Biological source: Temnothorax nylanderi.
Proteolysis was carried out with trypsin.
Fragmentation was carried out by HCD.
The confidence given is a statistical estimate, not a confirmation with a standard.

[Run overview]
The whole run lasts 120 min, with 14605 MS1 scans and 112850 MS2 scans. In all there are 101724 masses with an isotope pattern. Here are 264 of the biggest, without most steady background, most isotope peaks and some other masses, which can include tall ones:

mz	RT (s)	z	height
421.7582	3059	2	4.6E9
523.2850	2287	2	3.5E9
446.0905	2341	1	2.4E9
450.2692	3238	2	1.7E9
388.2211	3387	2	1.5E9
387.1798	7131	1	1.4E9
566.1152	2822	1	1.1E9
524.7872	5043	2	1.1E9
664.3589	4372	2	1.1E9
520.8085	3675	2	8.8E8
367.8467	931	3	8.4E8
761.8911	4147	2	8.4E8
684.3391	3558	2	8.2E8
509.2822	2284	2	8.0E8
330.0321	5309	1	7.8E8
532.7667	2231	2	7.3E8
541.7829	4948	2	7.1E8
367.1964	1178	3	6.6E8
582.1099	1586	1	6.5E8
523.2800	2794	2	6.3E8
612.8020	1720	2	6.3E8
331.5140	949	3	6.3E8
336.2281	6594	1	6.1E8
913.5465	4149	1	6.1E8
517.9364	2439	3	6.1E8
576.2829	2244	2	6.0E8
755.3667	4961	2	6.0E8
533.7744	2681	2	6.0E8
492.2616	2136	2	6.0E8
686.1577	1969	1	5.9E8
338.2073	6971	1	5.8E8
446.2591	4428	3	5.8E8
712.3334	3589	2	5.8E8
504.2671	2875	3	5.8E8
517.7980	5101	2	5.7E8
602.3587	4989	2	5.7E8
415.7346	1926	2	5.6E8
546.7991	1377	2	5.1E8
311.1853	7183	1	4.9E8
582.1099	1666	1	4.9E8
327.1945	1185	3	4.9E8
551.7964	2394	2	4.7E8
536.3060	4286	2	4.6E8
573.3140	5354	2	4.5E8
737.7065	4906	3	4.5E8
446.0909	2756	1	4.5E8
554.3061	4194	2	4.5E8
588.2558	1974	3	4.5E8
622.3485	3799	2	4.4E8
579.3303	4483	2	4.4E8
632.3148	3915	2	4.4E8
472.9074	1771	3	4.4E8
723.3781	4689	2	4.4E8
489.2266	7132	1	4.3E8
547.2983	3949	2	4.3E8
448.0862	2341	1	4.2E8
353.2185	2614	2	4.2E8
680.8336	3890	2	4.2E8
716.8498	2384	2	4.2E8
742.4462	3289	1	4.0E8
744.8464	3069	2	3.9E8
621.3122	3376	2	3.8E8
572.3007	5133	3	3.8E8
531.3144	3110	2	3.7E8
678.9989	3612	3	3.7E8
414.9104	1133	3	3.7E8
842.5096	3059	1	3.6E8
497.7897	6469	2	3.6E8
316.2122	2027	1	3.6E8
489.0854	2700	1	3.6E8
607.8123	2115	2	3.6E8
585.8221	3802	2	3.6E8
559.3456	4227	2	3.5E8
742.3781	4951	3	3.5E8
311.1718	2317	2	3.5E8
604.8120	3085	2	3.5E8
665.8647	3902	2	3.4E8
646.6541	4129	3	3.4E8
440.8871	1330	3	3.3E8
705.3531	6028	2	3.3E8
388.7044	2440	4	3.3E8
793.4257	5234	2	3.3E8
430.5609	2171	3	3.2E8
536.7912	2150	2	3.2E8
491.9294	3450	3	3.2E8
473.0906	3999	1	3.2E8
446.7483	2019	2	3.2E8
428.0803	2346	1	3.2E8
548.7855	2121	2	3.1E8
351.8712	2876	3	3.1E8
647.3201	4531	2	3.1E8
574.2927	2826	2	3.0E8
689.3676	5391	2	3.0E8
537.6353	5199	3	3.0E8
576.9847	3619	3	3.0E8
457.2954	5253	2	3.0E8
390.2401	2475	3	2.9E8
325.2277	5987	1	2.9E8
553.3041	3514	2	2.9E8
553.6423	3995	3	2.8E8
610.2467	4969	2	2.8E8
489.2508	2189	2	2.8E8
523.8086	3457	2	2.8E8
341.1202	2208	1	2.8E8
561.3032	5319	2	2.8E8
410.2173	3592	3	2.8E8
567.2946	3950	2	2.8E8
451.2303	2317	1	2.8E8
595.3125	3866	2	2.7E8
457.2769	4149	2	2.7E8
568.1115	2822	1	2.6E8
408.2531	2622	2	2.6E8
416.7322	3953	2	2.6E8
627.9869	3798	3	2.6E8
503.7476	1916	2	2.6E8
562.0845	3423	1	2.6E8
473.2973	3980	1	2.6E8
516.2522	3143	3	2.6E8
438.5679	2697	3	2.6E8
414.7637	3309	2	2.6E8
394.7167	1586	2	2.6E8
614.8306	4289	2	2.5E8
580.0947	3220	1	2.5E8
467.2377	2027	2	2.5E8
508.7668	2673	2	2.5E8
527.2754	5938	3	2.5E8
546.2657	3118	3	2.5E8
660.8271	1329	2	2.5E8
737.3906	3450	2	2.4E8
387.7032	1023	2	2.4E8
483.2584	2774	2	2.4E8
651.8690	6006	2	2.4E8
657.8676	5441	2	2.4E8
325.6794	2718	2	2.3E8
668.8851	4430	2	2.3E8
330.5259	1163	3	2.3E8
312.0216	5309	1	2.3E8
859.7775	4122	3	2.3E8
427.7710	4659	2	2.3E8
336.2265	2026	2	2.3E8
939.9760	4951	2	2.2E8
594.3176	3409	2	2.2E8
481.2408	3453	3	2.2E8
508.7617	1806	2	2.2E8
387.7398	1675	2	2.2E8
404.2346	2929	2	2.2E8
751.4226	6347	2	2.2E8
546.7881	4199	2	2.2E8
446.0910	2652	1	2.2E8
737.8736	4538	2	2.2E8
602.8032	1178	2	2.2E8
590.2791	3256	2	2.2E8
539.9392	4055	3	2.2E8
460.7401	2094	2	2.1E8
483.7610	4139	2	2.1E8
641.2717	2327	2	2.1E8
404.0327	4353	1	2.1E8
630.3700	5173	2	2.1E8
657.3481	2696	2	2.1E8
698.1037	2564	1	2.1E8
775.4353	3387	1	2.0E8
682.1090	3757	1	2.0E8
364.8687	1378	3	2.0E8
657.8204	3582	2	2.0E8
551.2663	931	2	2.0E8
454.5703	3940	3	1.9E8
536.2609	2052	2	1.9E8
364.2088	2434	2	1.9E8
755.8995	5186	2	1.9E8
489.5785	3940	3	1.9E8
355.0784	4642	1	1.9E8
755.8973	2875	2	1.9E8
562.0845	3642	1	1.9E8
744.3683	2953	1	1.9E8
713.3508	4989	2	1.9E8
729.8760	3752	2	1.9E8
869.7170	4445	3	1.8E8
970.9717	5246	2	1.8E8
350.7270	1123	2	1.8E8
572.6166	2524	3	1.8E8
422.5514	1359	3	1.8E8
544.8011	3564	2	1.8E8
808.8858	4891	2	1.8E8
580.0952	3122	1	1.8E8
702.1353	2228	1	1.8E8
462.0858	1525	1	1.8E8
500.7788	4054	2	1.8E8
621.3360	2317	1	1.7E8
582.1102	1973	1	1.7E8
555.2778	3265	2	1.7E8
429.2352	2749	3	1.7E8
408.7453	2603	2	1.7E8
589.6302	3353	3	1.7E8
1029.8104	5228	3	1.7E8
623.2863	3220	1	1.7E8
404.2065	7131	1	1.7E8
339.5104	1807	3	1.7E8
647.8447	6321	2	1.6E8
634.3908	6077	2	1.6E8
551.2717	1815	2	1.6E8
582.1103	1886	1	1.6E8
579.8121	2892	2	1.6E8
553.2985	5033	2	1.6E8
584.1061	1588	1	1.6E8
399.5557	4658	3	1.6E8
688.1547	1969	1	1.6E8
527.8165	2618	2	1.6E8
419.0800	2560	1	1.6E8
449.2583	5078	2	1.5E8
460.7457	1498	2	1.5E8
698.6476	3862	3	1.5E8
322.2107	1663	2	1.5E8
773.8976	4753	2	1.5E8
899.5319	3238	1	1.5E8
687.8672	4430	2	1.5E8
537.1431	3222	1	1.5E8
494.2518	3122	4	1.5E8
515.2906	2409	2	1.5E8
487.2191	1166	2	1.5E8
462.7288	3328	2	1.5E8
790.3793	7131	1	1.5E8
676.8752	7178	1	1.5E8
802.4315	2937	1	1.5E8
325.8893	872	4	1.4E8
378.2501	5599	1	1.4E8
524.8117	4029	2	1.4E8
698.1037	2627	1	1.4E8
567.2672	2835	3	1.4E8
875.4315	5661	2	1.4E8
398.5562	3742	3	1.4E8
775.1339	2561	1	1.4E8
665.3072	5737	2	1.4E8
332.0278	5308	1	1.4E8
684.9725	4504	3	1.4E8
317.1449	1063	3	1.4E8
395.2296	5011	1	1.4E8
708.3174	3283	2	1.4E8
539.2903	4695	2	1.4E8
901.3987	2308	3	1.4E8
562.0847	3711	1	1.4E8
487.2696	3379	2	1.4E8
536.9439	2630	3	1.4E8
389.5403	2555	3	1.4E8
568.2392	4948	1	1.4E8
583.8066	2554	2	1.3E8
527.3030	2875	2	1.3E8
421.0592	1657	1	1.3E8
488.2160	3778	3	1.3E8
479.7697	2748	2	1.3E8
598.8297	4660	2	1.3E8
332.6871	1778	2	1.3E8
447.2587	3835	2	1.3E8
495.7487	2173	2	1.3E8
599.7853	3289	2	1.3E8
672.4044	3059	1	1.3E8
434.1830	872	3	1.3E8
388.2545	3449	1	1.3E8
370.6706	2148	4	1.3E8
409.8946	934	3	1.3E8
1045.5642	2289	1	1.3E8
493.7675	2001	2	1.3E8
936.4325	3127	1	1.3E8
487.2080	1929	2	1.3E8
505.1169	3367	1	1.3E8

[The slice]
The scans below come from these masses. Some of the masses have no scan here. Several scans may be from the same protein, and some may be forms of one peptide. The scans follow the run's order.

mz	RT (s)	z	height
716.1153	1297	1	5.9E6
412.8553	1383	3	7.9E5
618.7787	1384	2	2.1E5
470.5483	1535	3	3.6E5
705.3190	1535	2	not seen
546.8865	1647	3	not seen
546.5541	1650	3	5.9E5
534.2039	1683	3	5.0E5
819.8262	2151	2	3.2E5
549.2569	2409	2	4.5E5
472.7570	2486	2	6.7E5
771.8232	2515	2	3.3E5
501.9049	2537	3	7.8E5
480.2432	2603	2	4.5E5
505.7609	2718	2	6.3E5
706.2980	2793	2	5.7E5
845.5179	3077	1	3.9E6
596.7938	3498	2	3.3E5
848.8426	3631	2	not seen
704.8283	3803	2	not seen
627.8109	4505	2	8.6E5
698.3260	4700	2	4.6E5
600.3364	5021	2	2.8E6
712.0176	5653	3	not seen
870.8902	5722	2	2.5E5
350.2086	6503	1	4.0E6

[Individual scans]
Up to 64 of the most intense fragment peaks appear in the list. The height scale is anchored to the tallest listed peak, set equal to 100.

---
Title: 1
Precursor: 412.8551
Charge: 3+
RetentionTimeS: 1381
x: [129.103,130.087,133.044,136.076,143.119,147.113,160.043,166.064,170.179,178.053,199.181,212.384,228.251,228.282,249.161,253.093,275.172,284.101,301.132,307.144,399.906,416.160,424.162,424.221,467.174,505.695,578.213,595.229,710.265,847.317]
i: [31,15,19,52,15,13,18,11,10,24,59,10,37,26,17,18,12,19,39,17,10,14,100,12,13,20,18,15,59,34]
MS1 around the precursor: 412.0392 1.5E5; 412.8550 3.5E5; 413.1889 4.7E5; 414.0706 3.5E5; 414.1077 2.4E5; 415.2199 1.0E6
Sequence: LIYHDQC(cam)C(cam)K
Estimated probability: 0.99
Protein: Hemocytin (DBV15_02165, A0A4S2JUD3, Temnothorax longispinosus)
Interpreted peaks: y1-H2O at 129.10, y1-NH3 at 130.09, immonium C(cam) at 133.04, immonium Y at 136.08, y1 at 147.11, a2 at 199.18, internal HD at 253.09, internal YH at 301.13, y2 at 307.14, y6²⁺ at 424.16, y3 at 467.17, y7²⁺ at 505.70, y4-NH3 at 578.21, y4 at 595.23, y5 at 710.27, y6 at 847.32

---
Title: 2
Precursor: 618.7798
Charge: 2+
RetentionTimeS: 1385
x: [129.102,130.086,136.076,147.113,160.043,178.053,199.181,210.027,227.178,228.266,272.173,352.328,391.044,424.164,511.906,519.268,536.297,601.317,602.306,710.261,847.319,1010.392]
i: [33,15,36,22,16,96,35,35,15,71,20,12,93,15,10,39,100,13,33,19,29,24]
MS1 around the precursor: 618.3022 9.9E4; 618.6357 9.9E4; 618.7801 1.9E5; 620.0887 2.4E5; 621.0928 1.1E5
The same neutral mass as scan 1, in a different charge state and at about the same time. Recurring here: that scan's y1, y5, y6 and y6²⁺.
Sequence: LIYHDQC(cam)C(cam)K
Estimated probability: 0.99
Protein: Hemocytin (DBV15_02165, A0A4S2JUD3, Temnothorax longispinosus)
Interpreted peaks: y1-H2O at 129.10, y1-NH3 at 130.09, immonium Y at 136.08, y1 at 147.11, a2 at 199.18, b2 at 227.18, y6²⁺ at 424.16, y5 at 710.26, y6 at 847.32, y7 at 1010.39

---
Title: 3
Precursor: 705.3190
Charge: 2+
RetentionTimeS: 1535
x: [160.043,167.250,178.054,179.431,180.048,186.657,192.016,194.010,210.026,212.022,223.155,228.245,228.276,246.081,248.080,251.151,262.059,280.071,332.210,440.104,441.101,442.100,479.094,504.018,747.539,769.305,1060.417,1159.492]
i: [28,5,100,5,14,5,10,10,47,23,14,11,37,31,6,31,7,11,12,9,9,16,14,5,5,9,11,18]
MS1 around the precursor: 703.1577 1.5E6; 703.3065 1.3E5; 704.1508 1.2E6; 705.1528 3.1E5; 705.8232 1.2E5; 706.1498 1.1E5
Sequence: HLVYQAC(cam)GSSC(cam)K
Estimated probability: 0.90
Protein: Hemocytin (DBV15_02165, A0A4S2JUD3, Temnothorax longispinosus)
Interpreted peaks: a2 at 223.16, b2 at 251.15, b3-H2O at 332.21, y7 at 769.31, y9 at 1060.42, y10 at 1159.49

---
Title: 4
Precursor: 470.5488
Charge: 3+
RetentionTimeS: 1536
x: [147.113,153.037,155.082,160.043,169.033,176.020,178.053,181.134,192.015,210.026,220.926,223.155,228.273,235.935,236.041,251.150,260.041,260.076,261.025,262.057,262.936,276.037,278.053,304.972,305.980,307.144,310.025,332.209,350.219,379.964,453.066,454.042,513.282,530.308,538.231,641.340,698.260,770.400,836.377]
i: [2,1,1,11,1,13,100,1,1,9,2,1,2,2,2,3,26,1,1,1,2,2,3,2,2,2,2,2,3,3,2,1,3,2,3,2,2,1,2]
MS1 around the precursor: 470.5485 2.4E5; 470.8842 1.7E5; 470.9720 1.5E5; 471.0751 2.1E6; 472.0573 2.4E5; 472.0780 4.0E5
Sequence: HLVYQAC(cam)GSSC(cam)K
Estimated probability: 0.90
Protein: Hemocytin (DBV15_02165, A0A4S2JUD3, Temnothorax longispinosus)
Interpreted peaks: y1 at 147.11, a2 at 223.16, b2 at 251.15, y2 at 307.14, b3-H2O at 332.21, b3 at 350.22, b4 at 513.28, y5 at 538.23, b5 at 641.34, y6 at 698.26

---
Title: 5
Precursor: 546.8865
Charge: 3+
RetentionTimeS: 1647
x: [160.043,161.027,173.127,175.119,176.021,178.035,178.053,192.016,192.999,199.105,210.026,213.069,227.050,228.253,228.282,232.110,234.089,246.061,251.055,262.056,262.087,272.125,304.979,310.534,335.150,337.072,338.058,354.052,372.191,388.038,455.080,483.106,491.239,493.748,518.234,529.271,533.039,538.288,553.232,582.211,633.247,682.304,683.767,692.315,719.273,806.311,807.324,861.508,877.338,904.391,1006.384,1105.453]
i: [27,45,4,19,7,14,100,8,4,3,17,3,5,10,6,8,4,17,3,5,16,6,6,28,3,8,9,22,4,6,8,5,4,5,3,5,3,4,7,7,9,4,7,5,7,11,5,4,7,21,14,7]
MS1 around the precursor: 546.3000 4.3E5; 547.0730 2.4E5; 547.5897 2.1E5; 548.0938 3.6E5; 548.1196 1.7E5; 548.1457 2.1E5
Sequence: DGVTC(cam)VEASHC(cam)SC(cam)R picked at isotope +1
Estimated probability: 0.99
Protein: Hemocytin (DBV15_02165, A0A4S2JUD3, Temnothorax longispinosus)
Interpreted peaks: y1 at 175.12, b3 at 272.13, y2 at 335.15, y9²⁺ at 553.23, y4 at 582.21, y10²⁺ at 633.25, y11²⁺ at 683.77, y5 at 719.27, y6 at 806.31, y7 at 877.34, y8 at 1006.38, y9 at 1105.45

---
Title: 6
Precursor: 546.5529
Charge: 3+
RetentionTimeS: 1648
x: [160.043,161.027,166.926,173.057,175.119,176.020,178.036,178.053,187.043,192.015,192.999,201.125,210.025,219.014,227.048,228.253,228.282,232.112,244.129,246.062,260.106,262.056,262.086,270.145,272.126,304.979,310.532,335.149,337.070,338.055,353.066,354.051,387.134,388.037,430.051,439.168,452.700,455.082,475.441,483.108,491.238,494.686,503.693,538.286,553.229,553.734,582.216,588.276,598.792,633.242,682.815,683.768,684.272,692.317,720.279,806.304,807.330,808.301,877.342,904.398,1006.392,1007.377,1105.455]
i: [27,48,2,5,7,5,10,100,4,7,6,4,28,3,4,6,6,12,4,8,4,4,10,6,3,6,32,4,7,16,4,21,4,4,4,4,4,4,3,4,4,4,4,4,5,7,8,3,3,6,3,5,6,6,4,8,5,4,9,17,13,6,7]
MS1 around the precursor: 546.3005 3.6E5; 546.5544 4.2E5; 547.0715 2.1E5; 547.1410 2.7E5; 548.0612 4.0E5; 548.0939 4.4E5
Sequence: DGVTC(cam)VEASHC(cam)SC(cam)R
Estimated probability: 0.99
Protein: Hemocytin (DBV15_02165, A0A4S2JUD3, Temnothorax longispinosus)
Interpreted peaks: b2 at 173.06, y1 at 175.12, a3 at 244.13, b3 at 272.13, y2 at 335.15, y7²⁺ at 439.17, y8-H2O²⁺ at 494.69, y8²⁺ at 503.69, y9²⁺ at 553.23, y9²⁺+i at 553.73, y4 at 582.22, y10²⁺ at 633.24, y11²⁺ at 683.77, y11²⁺+i at 684.27, y6 at 806.30, y7 at 877.34, y8 at 1006.39, y9 at 1105.46

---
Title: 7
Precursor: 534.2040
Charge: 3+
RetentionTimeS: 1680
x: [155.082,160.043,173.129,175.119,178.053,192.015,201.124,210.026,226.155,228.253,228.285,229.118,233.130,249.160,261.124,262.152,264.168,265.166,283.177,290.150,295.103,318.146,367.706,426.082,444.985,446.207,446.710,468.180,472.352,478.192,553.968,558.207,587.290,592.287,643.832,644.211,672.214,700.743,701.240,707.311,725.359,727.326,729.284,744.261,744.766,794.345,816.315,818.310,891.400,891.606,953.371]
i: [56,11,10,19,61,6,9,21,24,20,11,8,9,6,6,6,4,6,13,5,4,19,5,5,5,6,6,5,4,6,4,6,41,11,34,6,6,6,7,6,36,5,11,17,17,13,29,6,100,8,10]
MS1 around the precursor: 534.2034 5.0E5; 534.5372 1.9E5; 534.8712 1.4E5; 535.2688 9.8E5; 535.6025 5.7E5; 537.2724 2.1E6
Sequence: ISGDDC(cam)HSC(cam)FC(cam)SR
Estimated probability: 0.99
Protein: Hemocytin (DBV15_02165, A0A4S2JUD3, Temnothorax longispinosus)
Interpreted peaks: a2 at 173.13, y1 at 175.12, b2 at 201.12, y2 at 262.15, y7-H2O²⁺ at 468.18, y11²⁺ at 700.74, y11²⁺+i at 701.24, y5 at 729.28, y12²⁺ at 744.26, y12²⁺+i at 744.77, y6 at 816.32, y7 at 953.37

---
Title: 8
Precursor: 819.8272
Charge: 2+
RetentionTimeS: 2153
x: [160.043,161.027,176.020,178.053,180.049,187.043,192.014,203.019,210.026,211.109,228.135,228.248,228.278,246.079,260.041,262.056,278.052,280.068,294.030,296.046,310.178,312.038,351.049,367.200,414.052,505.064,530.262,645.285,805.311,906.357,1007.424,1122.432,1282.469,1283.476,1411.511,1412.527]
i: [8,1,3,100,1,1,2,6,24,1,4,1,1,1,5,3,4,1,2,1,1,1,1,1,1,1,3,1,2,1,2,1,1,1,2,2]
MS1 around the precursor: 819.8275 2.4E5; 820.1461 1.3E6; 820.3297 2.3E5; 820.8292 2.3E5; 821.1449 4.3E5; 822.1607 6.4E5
Sequence: VQEC(cam)DTTC(cam)DYGYK
Estimated probability: 0.90
Protein: Hemocytin (DBV15_02165, A0A4S2JUD3, Temnothorax longispinosus)
Interpreted peaks: b2-NH3 at 211.11, b2 at 228.14, y2 at 310.18, y3 at 367.20, y4 at 530.26, y5 at 645.29, y6 at 805.31, y7 at 906.36, y8 at 1007.42, y9 at 1122.43, y10 at 1282.47, y10+i at 1283.48, y11 at 1411.51

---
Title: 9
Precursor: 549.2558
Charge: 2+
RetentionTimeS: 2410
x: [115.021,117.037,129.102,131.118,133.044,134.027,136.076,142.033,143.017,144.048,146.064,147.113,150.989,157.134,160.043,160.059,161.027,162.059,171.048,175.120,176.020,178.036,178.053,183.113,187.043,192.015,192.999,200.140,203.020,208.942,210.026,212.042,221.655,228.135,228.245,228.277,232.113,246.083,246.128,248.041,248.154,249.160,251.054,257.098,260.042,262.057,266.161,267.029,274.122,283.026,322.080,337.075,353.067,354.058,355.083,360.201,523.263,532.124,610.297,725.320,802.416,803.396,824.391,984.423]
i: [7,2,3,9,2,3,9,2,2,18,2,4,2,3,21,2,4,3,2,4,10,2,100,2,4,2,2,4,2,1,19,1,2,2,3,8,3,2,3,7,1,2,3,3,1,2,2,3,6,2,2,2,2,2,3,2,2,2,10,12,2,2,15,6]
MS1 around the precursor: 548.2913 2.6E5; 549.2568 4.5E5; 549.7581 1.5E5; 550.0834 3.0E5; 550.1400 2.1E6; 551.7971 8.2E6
Sequence: LC(cam)VDSYGQR
Estimated probability: 0.99
Protein: Hemocytin (DBV15_02165, A0A4S2JUD3, Temnothorax longispinosus)
Interpreted peaks: immonium C(cam) at 133.04, immonium Y at 136.08, y1 at 175.12, a2 at 246.13, b2 at 274.12, y3 at 360.20, y4 at 523.26, y5 at 610.30, y6 at 725.32, y7 at 824.39, y8 at 984.42

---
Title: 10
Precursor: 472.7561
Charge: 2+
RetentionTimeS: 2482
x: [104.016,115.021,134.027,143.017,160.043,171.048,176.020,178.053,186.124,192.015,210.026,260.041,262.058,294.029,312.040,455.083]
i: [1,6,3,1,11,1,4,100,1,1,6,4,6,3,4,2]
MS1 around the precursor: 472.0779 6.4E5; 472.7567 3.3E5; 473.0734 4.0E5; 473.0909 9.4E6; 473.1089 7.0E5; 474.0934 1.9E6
Sequence: NVDAIEGVK
Estimated probability: 0.40
Protein: Hemocytin (DBV15_02165, A0A4S2JUD3, Temnothorax longispinosus), if the peptide is right
Interpreted peaks: a2 at 186.12

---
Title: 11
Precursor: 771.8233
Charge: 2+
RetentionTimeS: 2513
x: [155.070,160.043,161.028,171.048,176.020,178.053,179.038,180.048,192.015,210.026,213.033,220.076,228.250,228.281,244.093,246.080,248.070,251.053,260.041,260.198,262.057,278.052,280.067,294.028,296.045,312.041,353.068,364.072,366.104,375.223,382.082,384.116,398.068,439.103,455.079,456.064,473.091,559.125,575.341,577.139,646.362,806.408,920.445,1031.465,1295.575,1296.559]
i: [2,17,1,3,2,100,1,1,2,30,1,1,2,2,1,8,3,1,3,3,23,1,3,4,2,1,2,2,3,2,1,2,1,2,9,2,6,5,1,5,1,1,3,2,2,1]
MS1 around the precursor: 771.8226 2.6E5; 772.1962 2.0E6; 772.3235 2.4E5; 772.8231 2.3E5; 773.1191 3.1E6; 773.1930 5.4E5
Sequence: SC(cam)SC(cam)QNC(cam)ASLDIK
Estimated probability: 0.90
Protein: Hemocytin (DBV15_02165, A0A4S2JUD3, Temnothorax longispinosus)
Interpreted peaks: a2 at 220.08, b2 at 248.07, y2 at 260.20, y3 at 375.22, y5 at 575.34, y7 at 806.41, y8 at 920.45, y11 at 1295.58

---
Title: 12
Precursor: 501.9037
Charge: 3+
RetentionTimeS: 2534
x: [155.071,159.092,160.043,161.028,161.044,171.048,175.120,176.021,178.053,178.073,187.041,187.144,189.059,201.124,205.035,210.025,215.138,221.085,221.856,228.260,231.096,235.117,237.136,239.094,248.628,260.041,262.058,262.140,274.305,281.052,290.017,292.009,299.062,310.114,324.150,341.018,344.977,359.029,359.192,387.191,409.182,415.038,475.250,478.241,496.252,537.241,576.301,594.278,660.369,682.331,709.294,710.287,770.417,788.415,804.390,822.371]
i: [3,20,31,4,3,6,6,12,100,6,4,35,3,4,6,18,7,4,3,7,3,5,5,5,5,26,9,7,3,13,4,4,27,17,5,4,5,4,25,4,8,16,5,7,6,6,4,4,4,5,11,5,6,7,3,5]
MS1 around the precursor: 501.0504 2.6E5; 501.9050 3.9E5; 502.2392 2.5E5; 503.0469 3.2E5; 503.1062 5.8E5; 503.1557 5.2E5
Sequence: DGHVQGDIWHPDK
Estimated probability: 0.99
Protein: Hemocytin (DBV15_02165, A0A4S2JUD3, Temnothorax longispinosus)
Interpreted peaks: immonium W at 159.09, y4²⁺ at 248.63, y2 at 262.14, b3 at 310.11, y3 at 359.19, b4 at 409.18, y4-H2O at 478.24, y4 at 496.25, b5 at 537.24, y5 at 682.33, b7 at 709.29, b8 at 822.37

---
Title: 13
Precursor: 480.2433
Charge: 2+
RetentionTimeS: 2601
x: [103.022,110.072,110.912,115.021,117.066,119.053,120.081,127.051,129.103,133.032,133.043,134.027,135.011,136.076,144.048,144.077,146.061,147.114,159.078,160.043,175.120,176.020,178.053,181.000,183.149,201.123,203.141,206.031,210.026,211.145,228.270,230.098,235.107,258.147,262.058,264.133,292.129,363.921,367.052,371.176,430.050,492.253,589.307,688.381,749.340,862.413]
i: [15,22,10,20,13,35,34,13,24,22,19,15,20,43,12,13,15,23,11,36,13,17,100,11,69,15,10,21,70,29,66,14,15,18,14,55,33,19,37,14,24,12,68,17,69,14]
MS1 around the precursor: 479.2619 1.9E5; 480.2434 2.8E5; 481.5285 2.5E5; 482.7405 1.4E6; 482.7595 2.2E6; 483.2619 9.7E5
Sequence: PIC(cam)PPGYR
Estimated probability: 0.99
Protein: Hemocytin (DBV15_02165, A0A4S2JUD3, Temnothorax longispinosus)
Interpreted peaks: immonium C(cam) at 133.04, immonium Y at 136.08, y1 at 175.12, a2 at 183.15, b2 at 211.15, b3 at 371.18, y4 at 492.25, y5 at 589.31, y6 at 749.34, y7 at 862.41

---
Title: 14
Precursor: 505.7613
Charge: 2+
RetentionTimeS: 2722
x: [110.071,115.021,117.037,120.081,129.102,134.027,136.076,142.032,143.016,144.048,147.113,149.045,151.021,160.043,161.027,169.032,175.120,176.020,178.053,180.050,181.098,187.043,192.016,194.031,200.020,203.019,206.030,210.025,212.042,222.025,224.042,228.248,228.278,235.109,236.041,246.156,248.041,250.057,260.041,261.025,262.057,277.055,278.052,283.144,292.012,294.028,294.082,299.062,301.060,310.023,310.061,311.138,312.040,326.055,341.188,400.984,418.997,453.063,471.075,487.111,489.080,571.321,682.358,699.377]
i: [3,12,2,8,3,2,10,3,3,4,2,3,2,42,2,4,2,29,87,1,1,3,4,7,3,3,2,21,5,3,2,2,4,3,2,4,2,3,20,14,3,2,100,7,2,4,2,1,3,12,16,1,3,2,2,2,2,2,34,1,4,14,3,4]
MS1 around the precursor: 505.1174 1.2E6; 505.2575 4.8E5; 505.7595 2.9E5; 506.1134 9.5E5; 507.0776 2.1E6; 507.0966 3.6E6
Sequence: FYQPVEAR picked at isotope +1
Estimated probability: 0.35
Protein: Hemocytin (DBV15_02165, A0A4S2JUD3, Temnothorax longispinosus), if the peptide is right
Interpreted peaks: immonium F at 120.08, immonium Y at 136.08, y1 at 175.12, y2 at 246.16, a2 at 283.14, b2 at 311.14, y6-H2O²⁺ at 341.19, y5 at 571.32, y6-NH3 at 682.36, y6 at 699.38

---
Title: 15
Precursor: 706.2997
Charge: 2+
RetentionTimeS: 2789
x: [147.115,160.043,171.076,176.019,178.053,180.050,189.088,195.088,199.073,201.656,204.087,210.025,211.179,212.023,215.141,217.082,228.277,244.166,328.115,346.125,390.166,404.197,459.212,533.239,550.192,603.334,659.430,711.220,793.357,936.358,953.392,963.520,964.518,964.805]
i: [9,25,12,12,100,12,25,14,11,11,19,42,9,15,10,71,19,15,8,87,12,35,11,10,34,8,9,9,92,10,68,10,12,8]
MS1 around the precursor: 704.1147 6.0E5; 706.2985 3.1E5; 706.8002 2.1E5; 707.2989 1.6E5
Sequence: TDEIC(cam)PYEC(cam)PK
Estimated probability: 0.99
Protein: Hemocytin (DBV15_02165, A0A4S2JUD3, Temnothorax longispinosus)
Interpreted peaks: y1 at 147.12, a2 at 189.09, b2-H2O at 199.07, b2 at 217.08, y2 at 244.17, b3-H2O at 328.12, b3 at 346.13, internal PYE at 390.17, y3 at 404.20, b4 at 459.21, y4 at 533.24, y6 at 793.36, y7-NH3 at 936.36, y7 at 953.39

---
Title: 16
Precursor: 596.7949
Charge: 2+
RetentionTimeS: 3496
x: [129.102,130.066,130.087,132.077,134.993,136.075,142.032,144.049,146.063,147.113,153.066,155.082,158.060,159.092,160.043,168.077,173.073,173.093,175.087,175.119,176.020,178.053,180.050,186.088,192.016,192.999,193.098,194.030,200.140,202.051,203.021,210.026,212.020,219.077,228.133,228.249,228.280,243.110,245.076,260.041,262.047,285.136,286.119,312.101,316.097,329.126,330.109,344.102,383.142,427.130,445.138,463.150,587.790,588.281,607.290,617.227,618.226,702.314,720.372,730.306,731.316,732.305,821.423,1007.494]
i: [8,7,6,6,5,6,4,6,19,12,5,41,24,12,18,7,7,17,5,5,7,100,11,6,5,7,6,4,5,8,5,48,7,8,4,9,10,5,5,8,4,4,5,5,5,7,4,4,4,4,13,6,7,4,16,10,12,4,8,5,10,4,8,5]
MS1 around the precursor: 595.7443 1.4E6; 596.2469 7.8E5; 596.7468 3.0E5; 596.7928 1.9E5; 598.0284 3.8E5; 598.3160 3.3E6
Sequence: QGWTIC(cam)NSVK
Estimated probability: 0.90
Protein: Hemocytin (DBV15_02165, A0A4S2JUD3, Temnothorax longispinosus)
Interpreted peaks: y1-H2O at 129.10, y1-NH3 at 130.09, y1 at 147.11, immonium W at 159.09, b2-H2O at 168.08, b2 at 186.09, precursor-H2O²⁺ at 587.79, precursor-NH3²⁺ at 588.28, y5 at 607.29, y6 at 720.37, y7 at 821.42, y8 at 1007.49

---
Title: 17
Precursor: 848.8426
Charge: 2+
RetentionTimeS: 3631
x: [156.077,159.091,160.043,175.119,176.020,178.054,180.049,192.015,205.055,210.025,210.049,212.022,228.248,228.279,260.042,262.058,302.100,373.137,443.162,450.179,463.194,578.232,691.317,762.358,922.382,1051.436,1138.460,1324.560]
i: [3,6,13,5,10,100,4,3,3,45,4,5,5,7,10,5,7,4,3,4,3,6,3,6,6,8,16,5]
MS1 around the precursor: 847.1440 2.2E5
Sequence: DGEAWSEC(cam)AIQC(cam)DR
Estimated probability: 0.99
Protein: Hemocytin (DBV15_02165, A0A4S2JUD3, Temnothorax longispinosus)
Interpreted peaks: immonium W at 159.09, y1 at 175.12, b3 at 302.10, b4 at 373.14, y3 at 450.18, y4 at 578.23, y5 at 691.32, y6 at 762.36, y7 at 922.38, y8 at 1051.44, y9 at 1138.46, y10 at 1324.56

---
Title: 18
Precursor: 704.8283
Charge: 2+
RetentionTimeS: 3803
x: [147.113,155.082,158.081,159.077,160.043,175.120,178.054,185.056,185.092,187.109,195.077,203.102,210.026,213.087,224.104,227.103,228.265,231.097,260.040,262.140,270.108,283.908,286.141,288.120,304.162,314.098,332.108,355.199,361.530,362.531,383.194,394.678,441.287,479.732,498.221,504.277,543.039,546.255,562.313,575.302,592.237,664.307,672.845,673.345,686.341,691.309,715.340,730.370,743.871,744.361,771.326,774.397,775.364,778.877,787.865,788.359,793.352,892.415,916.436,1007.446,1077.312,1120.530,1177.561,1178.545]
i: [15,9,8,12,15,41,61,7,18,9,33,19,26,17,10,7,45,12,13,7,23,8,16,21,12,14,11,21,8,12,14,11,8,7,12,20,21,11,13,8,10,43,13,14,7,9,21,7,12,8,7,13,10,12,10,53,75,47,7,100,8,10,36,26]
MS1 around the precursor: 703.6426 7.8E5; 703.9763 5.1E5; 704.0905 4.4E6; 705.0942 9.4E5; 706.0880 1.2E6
Sequence: ETGLDVEC(cam)SLER picked at isotope +1
Estimated probability: 0.99
Protein: Hemocytin (DBV15_02165, A0A4S2JUD3, Temnothorax longispinosus)
Interpreted peaks: internal TG at 159.08, y1 at 175.12, a2 at 203.10, b2-H2O at 213.09, b2 at 231.10, b3-H2O at 270.11, internal GLD at 286.14, b3 at 288.12, y2 at 304.16, b4-H2O at 383.19, b5-H2O at 498.22, y4 at 504.28, y5 at 664.31, y6 at 793.35, y7 at 892.42, y8 at 1007.45, y9 at 1120.53, y10 at 1177.56

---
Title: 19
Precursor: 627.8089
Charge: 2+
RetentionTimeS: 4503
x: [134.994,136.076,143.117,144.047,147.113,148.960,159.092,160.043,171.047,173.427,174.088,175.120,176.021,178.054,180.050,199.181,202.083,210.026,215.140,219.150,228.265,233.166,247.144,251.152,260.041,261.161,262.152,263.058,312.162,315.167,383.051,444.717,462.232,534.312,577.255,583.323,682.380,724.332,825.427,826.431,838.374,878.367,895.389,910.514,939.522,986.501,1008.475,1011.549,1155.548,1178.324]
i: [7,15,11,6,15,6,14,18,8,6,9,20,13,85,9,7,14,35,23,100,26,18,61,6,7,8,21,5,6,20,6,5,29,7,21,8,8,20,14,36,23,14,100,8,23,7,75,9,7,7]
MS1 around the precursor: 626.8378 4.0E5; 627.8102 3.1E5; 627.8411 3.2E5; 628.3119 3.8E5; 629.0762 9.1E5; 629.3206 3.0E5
Sequence: VFLGNFDAESR
Estimated probability: 0.99
Protein: Hemocytin (DBV15_02165, A0A4S2JUD3, Temnothorax longispinosus)
Interpreted peaks: y1 at 175.12, a2 at 219.15, internal FL-CO at 233.17, b2 at 247.14, internal FL at 261.16, y2 at 262.15, y4 at 462.23, y5 at 577.26, y6 at 724.33, y7 at 838.37, y8-NH3 at 878.37, y8 at 895.39, y9 at 1008.48, y10 at 1155.55

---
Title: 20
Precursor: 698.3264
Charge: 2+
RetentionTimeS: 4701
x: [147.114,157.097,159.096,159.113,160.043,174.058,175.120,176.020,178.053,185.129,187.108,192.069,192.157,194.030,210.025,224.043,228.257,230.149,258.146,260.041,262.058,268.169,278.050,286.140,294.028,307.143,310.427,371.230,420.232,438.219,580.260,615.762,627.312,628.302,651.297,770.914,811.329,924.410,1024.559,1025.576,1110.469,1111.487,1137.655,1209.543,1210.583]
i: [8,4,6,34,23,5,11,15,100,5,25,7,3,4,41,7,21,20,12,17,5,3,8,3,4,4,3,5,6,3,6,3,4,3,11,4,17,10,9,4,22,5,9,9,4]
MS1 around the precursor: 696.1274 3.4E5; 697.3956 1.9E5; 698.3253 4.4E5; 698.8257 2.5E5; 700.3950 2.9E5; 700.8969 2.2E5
Sequence: SVVGELC(cam)AC(cam)LC(cam)K
Estimated probability: 0.99
Protein: Hemocytin (DBV15_02165, A0A4S2JUD3, Temnothorax longispinosus)
Interpreted peaks: y1 at 147.11, a2 at 159.11, b2 at 187.11, b3-H2O at 268.17, internal VGE at 286.14, y2 at 307.14, y3 at 420.23, y4 at 580.26, y5 at 651.30, y6 at 811.33, y7 at 924.41, y9 at 1110.47, y10 at 1209.54

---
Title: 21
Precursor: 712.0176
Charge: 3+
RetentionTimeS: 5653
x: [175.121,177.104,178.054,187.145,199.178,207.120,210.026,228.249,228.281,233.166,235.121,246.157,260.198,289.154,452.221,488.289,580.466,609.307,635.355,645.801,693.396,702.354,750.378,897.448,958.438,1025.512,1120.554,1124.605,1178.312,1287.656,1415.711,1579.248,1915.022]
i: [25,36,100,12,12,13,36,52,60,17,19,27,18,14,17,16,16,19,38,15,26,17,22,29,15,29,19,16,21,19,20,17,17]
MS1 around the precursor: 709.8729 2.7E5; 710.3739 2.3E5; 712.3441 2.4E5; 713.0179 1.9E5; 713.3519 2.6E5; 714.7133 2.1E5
Sequence: AALDNPHQYVQFDFLEAR
Estimated probability: 0.99
Protein: Hemocytin (DBV15_02165, A0A4S2JUD3, Temnothorax longispinosus)
Interpreted peaks: y1 at 175.12, y2 at 246.16, y4 at 488.29, y5 at 635.36, y6 at 750.38, y7 at 897.45, y8 at 1025.51, y10 at 1287.66, y11 at 1415.71

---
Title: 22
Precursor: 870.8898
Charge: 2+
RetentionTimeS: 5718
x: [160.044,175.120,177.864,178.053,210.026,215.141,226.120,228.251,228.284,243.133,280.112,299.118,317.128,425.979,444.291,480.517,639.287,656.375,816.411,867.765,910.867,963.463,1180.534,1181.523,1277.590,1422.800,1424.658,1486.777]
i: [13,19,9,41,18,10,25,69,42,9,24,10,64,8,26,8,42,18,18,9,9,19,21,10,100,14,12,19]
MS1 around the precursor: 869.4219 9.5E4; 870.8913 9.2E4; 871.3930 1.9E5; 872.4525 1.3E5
Sequence: GVC(cam)FPGC(cam)FC(cam)PDGLVR
Estimated probability: 0.99
Protein: Hemocytin (DBV15_02165, A0A4S2JUD3, Temnothorax longispinosus)
Interpreted peaks: y1 at 175.12, b3-H2O at 299.12, b3 at 317.13, y4 at 444.29, y11²⁺ at 639.29, y6 at 656.38, y7 at 816.41, y8 at 963.46, y10 at 1180.53, y11 at 1277.59, y12 at 1424.66

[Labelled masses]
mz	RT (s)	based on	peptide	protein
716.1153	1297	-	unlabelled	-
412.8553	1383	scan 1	LIYHDQC(cam)C(cam)K	Hemocytin (A0A4S2JUD3)
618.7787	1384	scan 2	LIYHDQC(cam)C(cam)K	Hemocytin (A0A4S2JUD3)
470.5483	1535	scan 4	HLVYQAC(cam)GSSC(cam)K	Hemocytin (A0A4S2JUD3)
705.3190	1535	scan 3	HLVYQAC(cam)GSSC(cam)K	Hemocytin (A0A4S2JUD3)
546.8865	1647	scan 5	DGVTC(cam)VEASHC(cam)SC(cam)R picked at isotope +1	Hemocytin (A0A4S2JUD3)
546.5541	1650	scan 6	DGVTC(cam)VEASHC(cam)SC(cam)R	Hemocytin (A0A4S2JUD3)
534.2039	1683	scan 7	ISGDDC(cam)HSC(cam)FC(cam)SR	Hemocytin (A0A4S2JUD3)
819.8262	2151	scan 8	VQEC(cam)DTTC(cam)DYGYK	Hemocytin (A0A4S2JUD3)
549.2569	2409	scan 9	LC(cam)VDSYGQR	Hemocytin (A0A4S2JUD3)
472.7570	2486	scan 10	NVDAIEGVK (only a guess)	Hemocytin (A0A4S2JUD3), if the peptide is right
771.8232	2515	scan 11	SC(cam)SC(cam)QNC(cam)ASLDIK	Hemocytin (A0A4S2JUD3)
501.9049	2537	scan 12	DGHVQGDIWHPDK	Hemocytin (A0A4S2JUD3)
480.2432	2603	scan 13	PIC(cam)PPGYR	Hemocytin (A0A4S2JUD3)
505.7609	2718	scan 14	FYQPVEAR picked at isotope +1 (only a guess)	Hemocytin (A0A4S2JUD3), if the peptide is right
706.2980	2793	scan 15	TDEIC(cam)PYEC(cam)PK	Hemocytin (A0A4S2JUD3)
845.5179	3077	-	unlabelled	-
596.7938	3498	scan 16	QGWTIC(cam)NSVK	Hemocytin (A0A4S2JUD3)
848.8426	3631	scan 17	DGEAWSEC(cam)AIQC(cam)DR	Hemocytin (A0A4S2JUD3)
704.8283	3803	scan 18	ETGLDVEC(cam)SLER picked at isotope +1	Hemocytin (A0A4S2JUD3)
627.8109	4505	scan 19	VFLGNFDAESR	Hemocytin (A0A4S2JUD3)
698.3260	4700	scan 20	SVVGELC(cam)AC(cam)LC(cam)K	Hemocytin (A0A4S2JUD3)
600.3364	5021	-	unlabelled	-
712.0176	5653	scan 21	AALDNPHQYVQFDFLEAR	Hemocytin (A0A4S2JUD3)
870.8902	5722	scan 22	GVC(cam)FPGC(cam)FC(cam)PDGLVR	Hemocytin (A0A4S2JUD3)
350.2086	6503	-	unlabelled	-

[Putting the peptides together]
- Scans 1, 2, 3, 4, 5, 6, 7, 8, 9, 11, 12, 13, 15, 16, 17, 18, 19, 20, 21 and 22: 17 peptides of Hemocytin (DBV15_02165, A0A4S2JUD3, Temnothorax longispinosus). These scans cover residues 5906-5918, 6008-6019, 6171-6184, 6225-6238, 6547-6564, 6605-6615, 6754-6765, 6838-6845, 7005-7013, 7150-7159, 7266-7280, 7563-7585, 7632-7644, 7927-7939, 8096-8104 and 8209-8221 of its 8813 residues. Scans 10 and 14 may belong here too.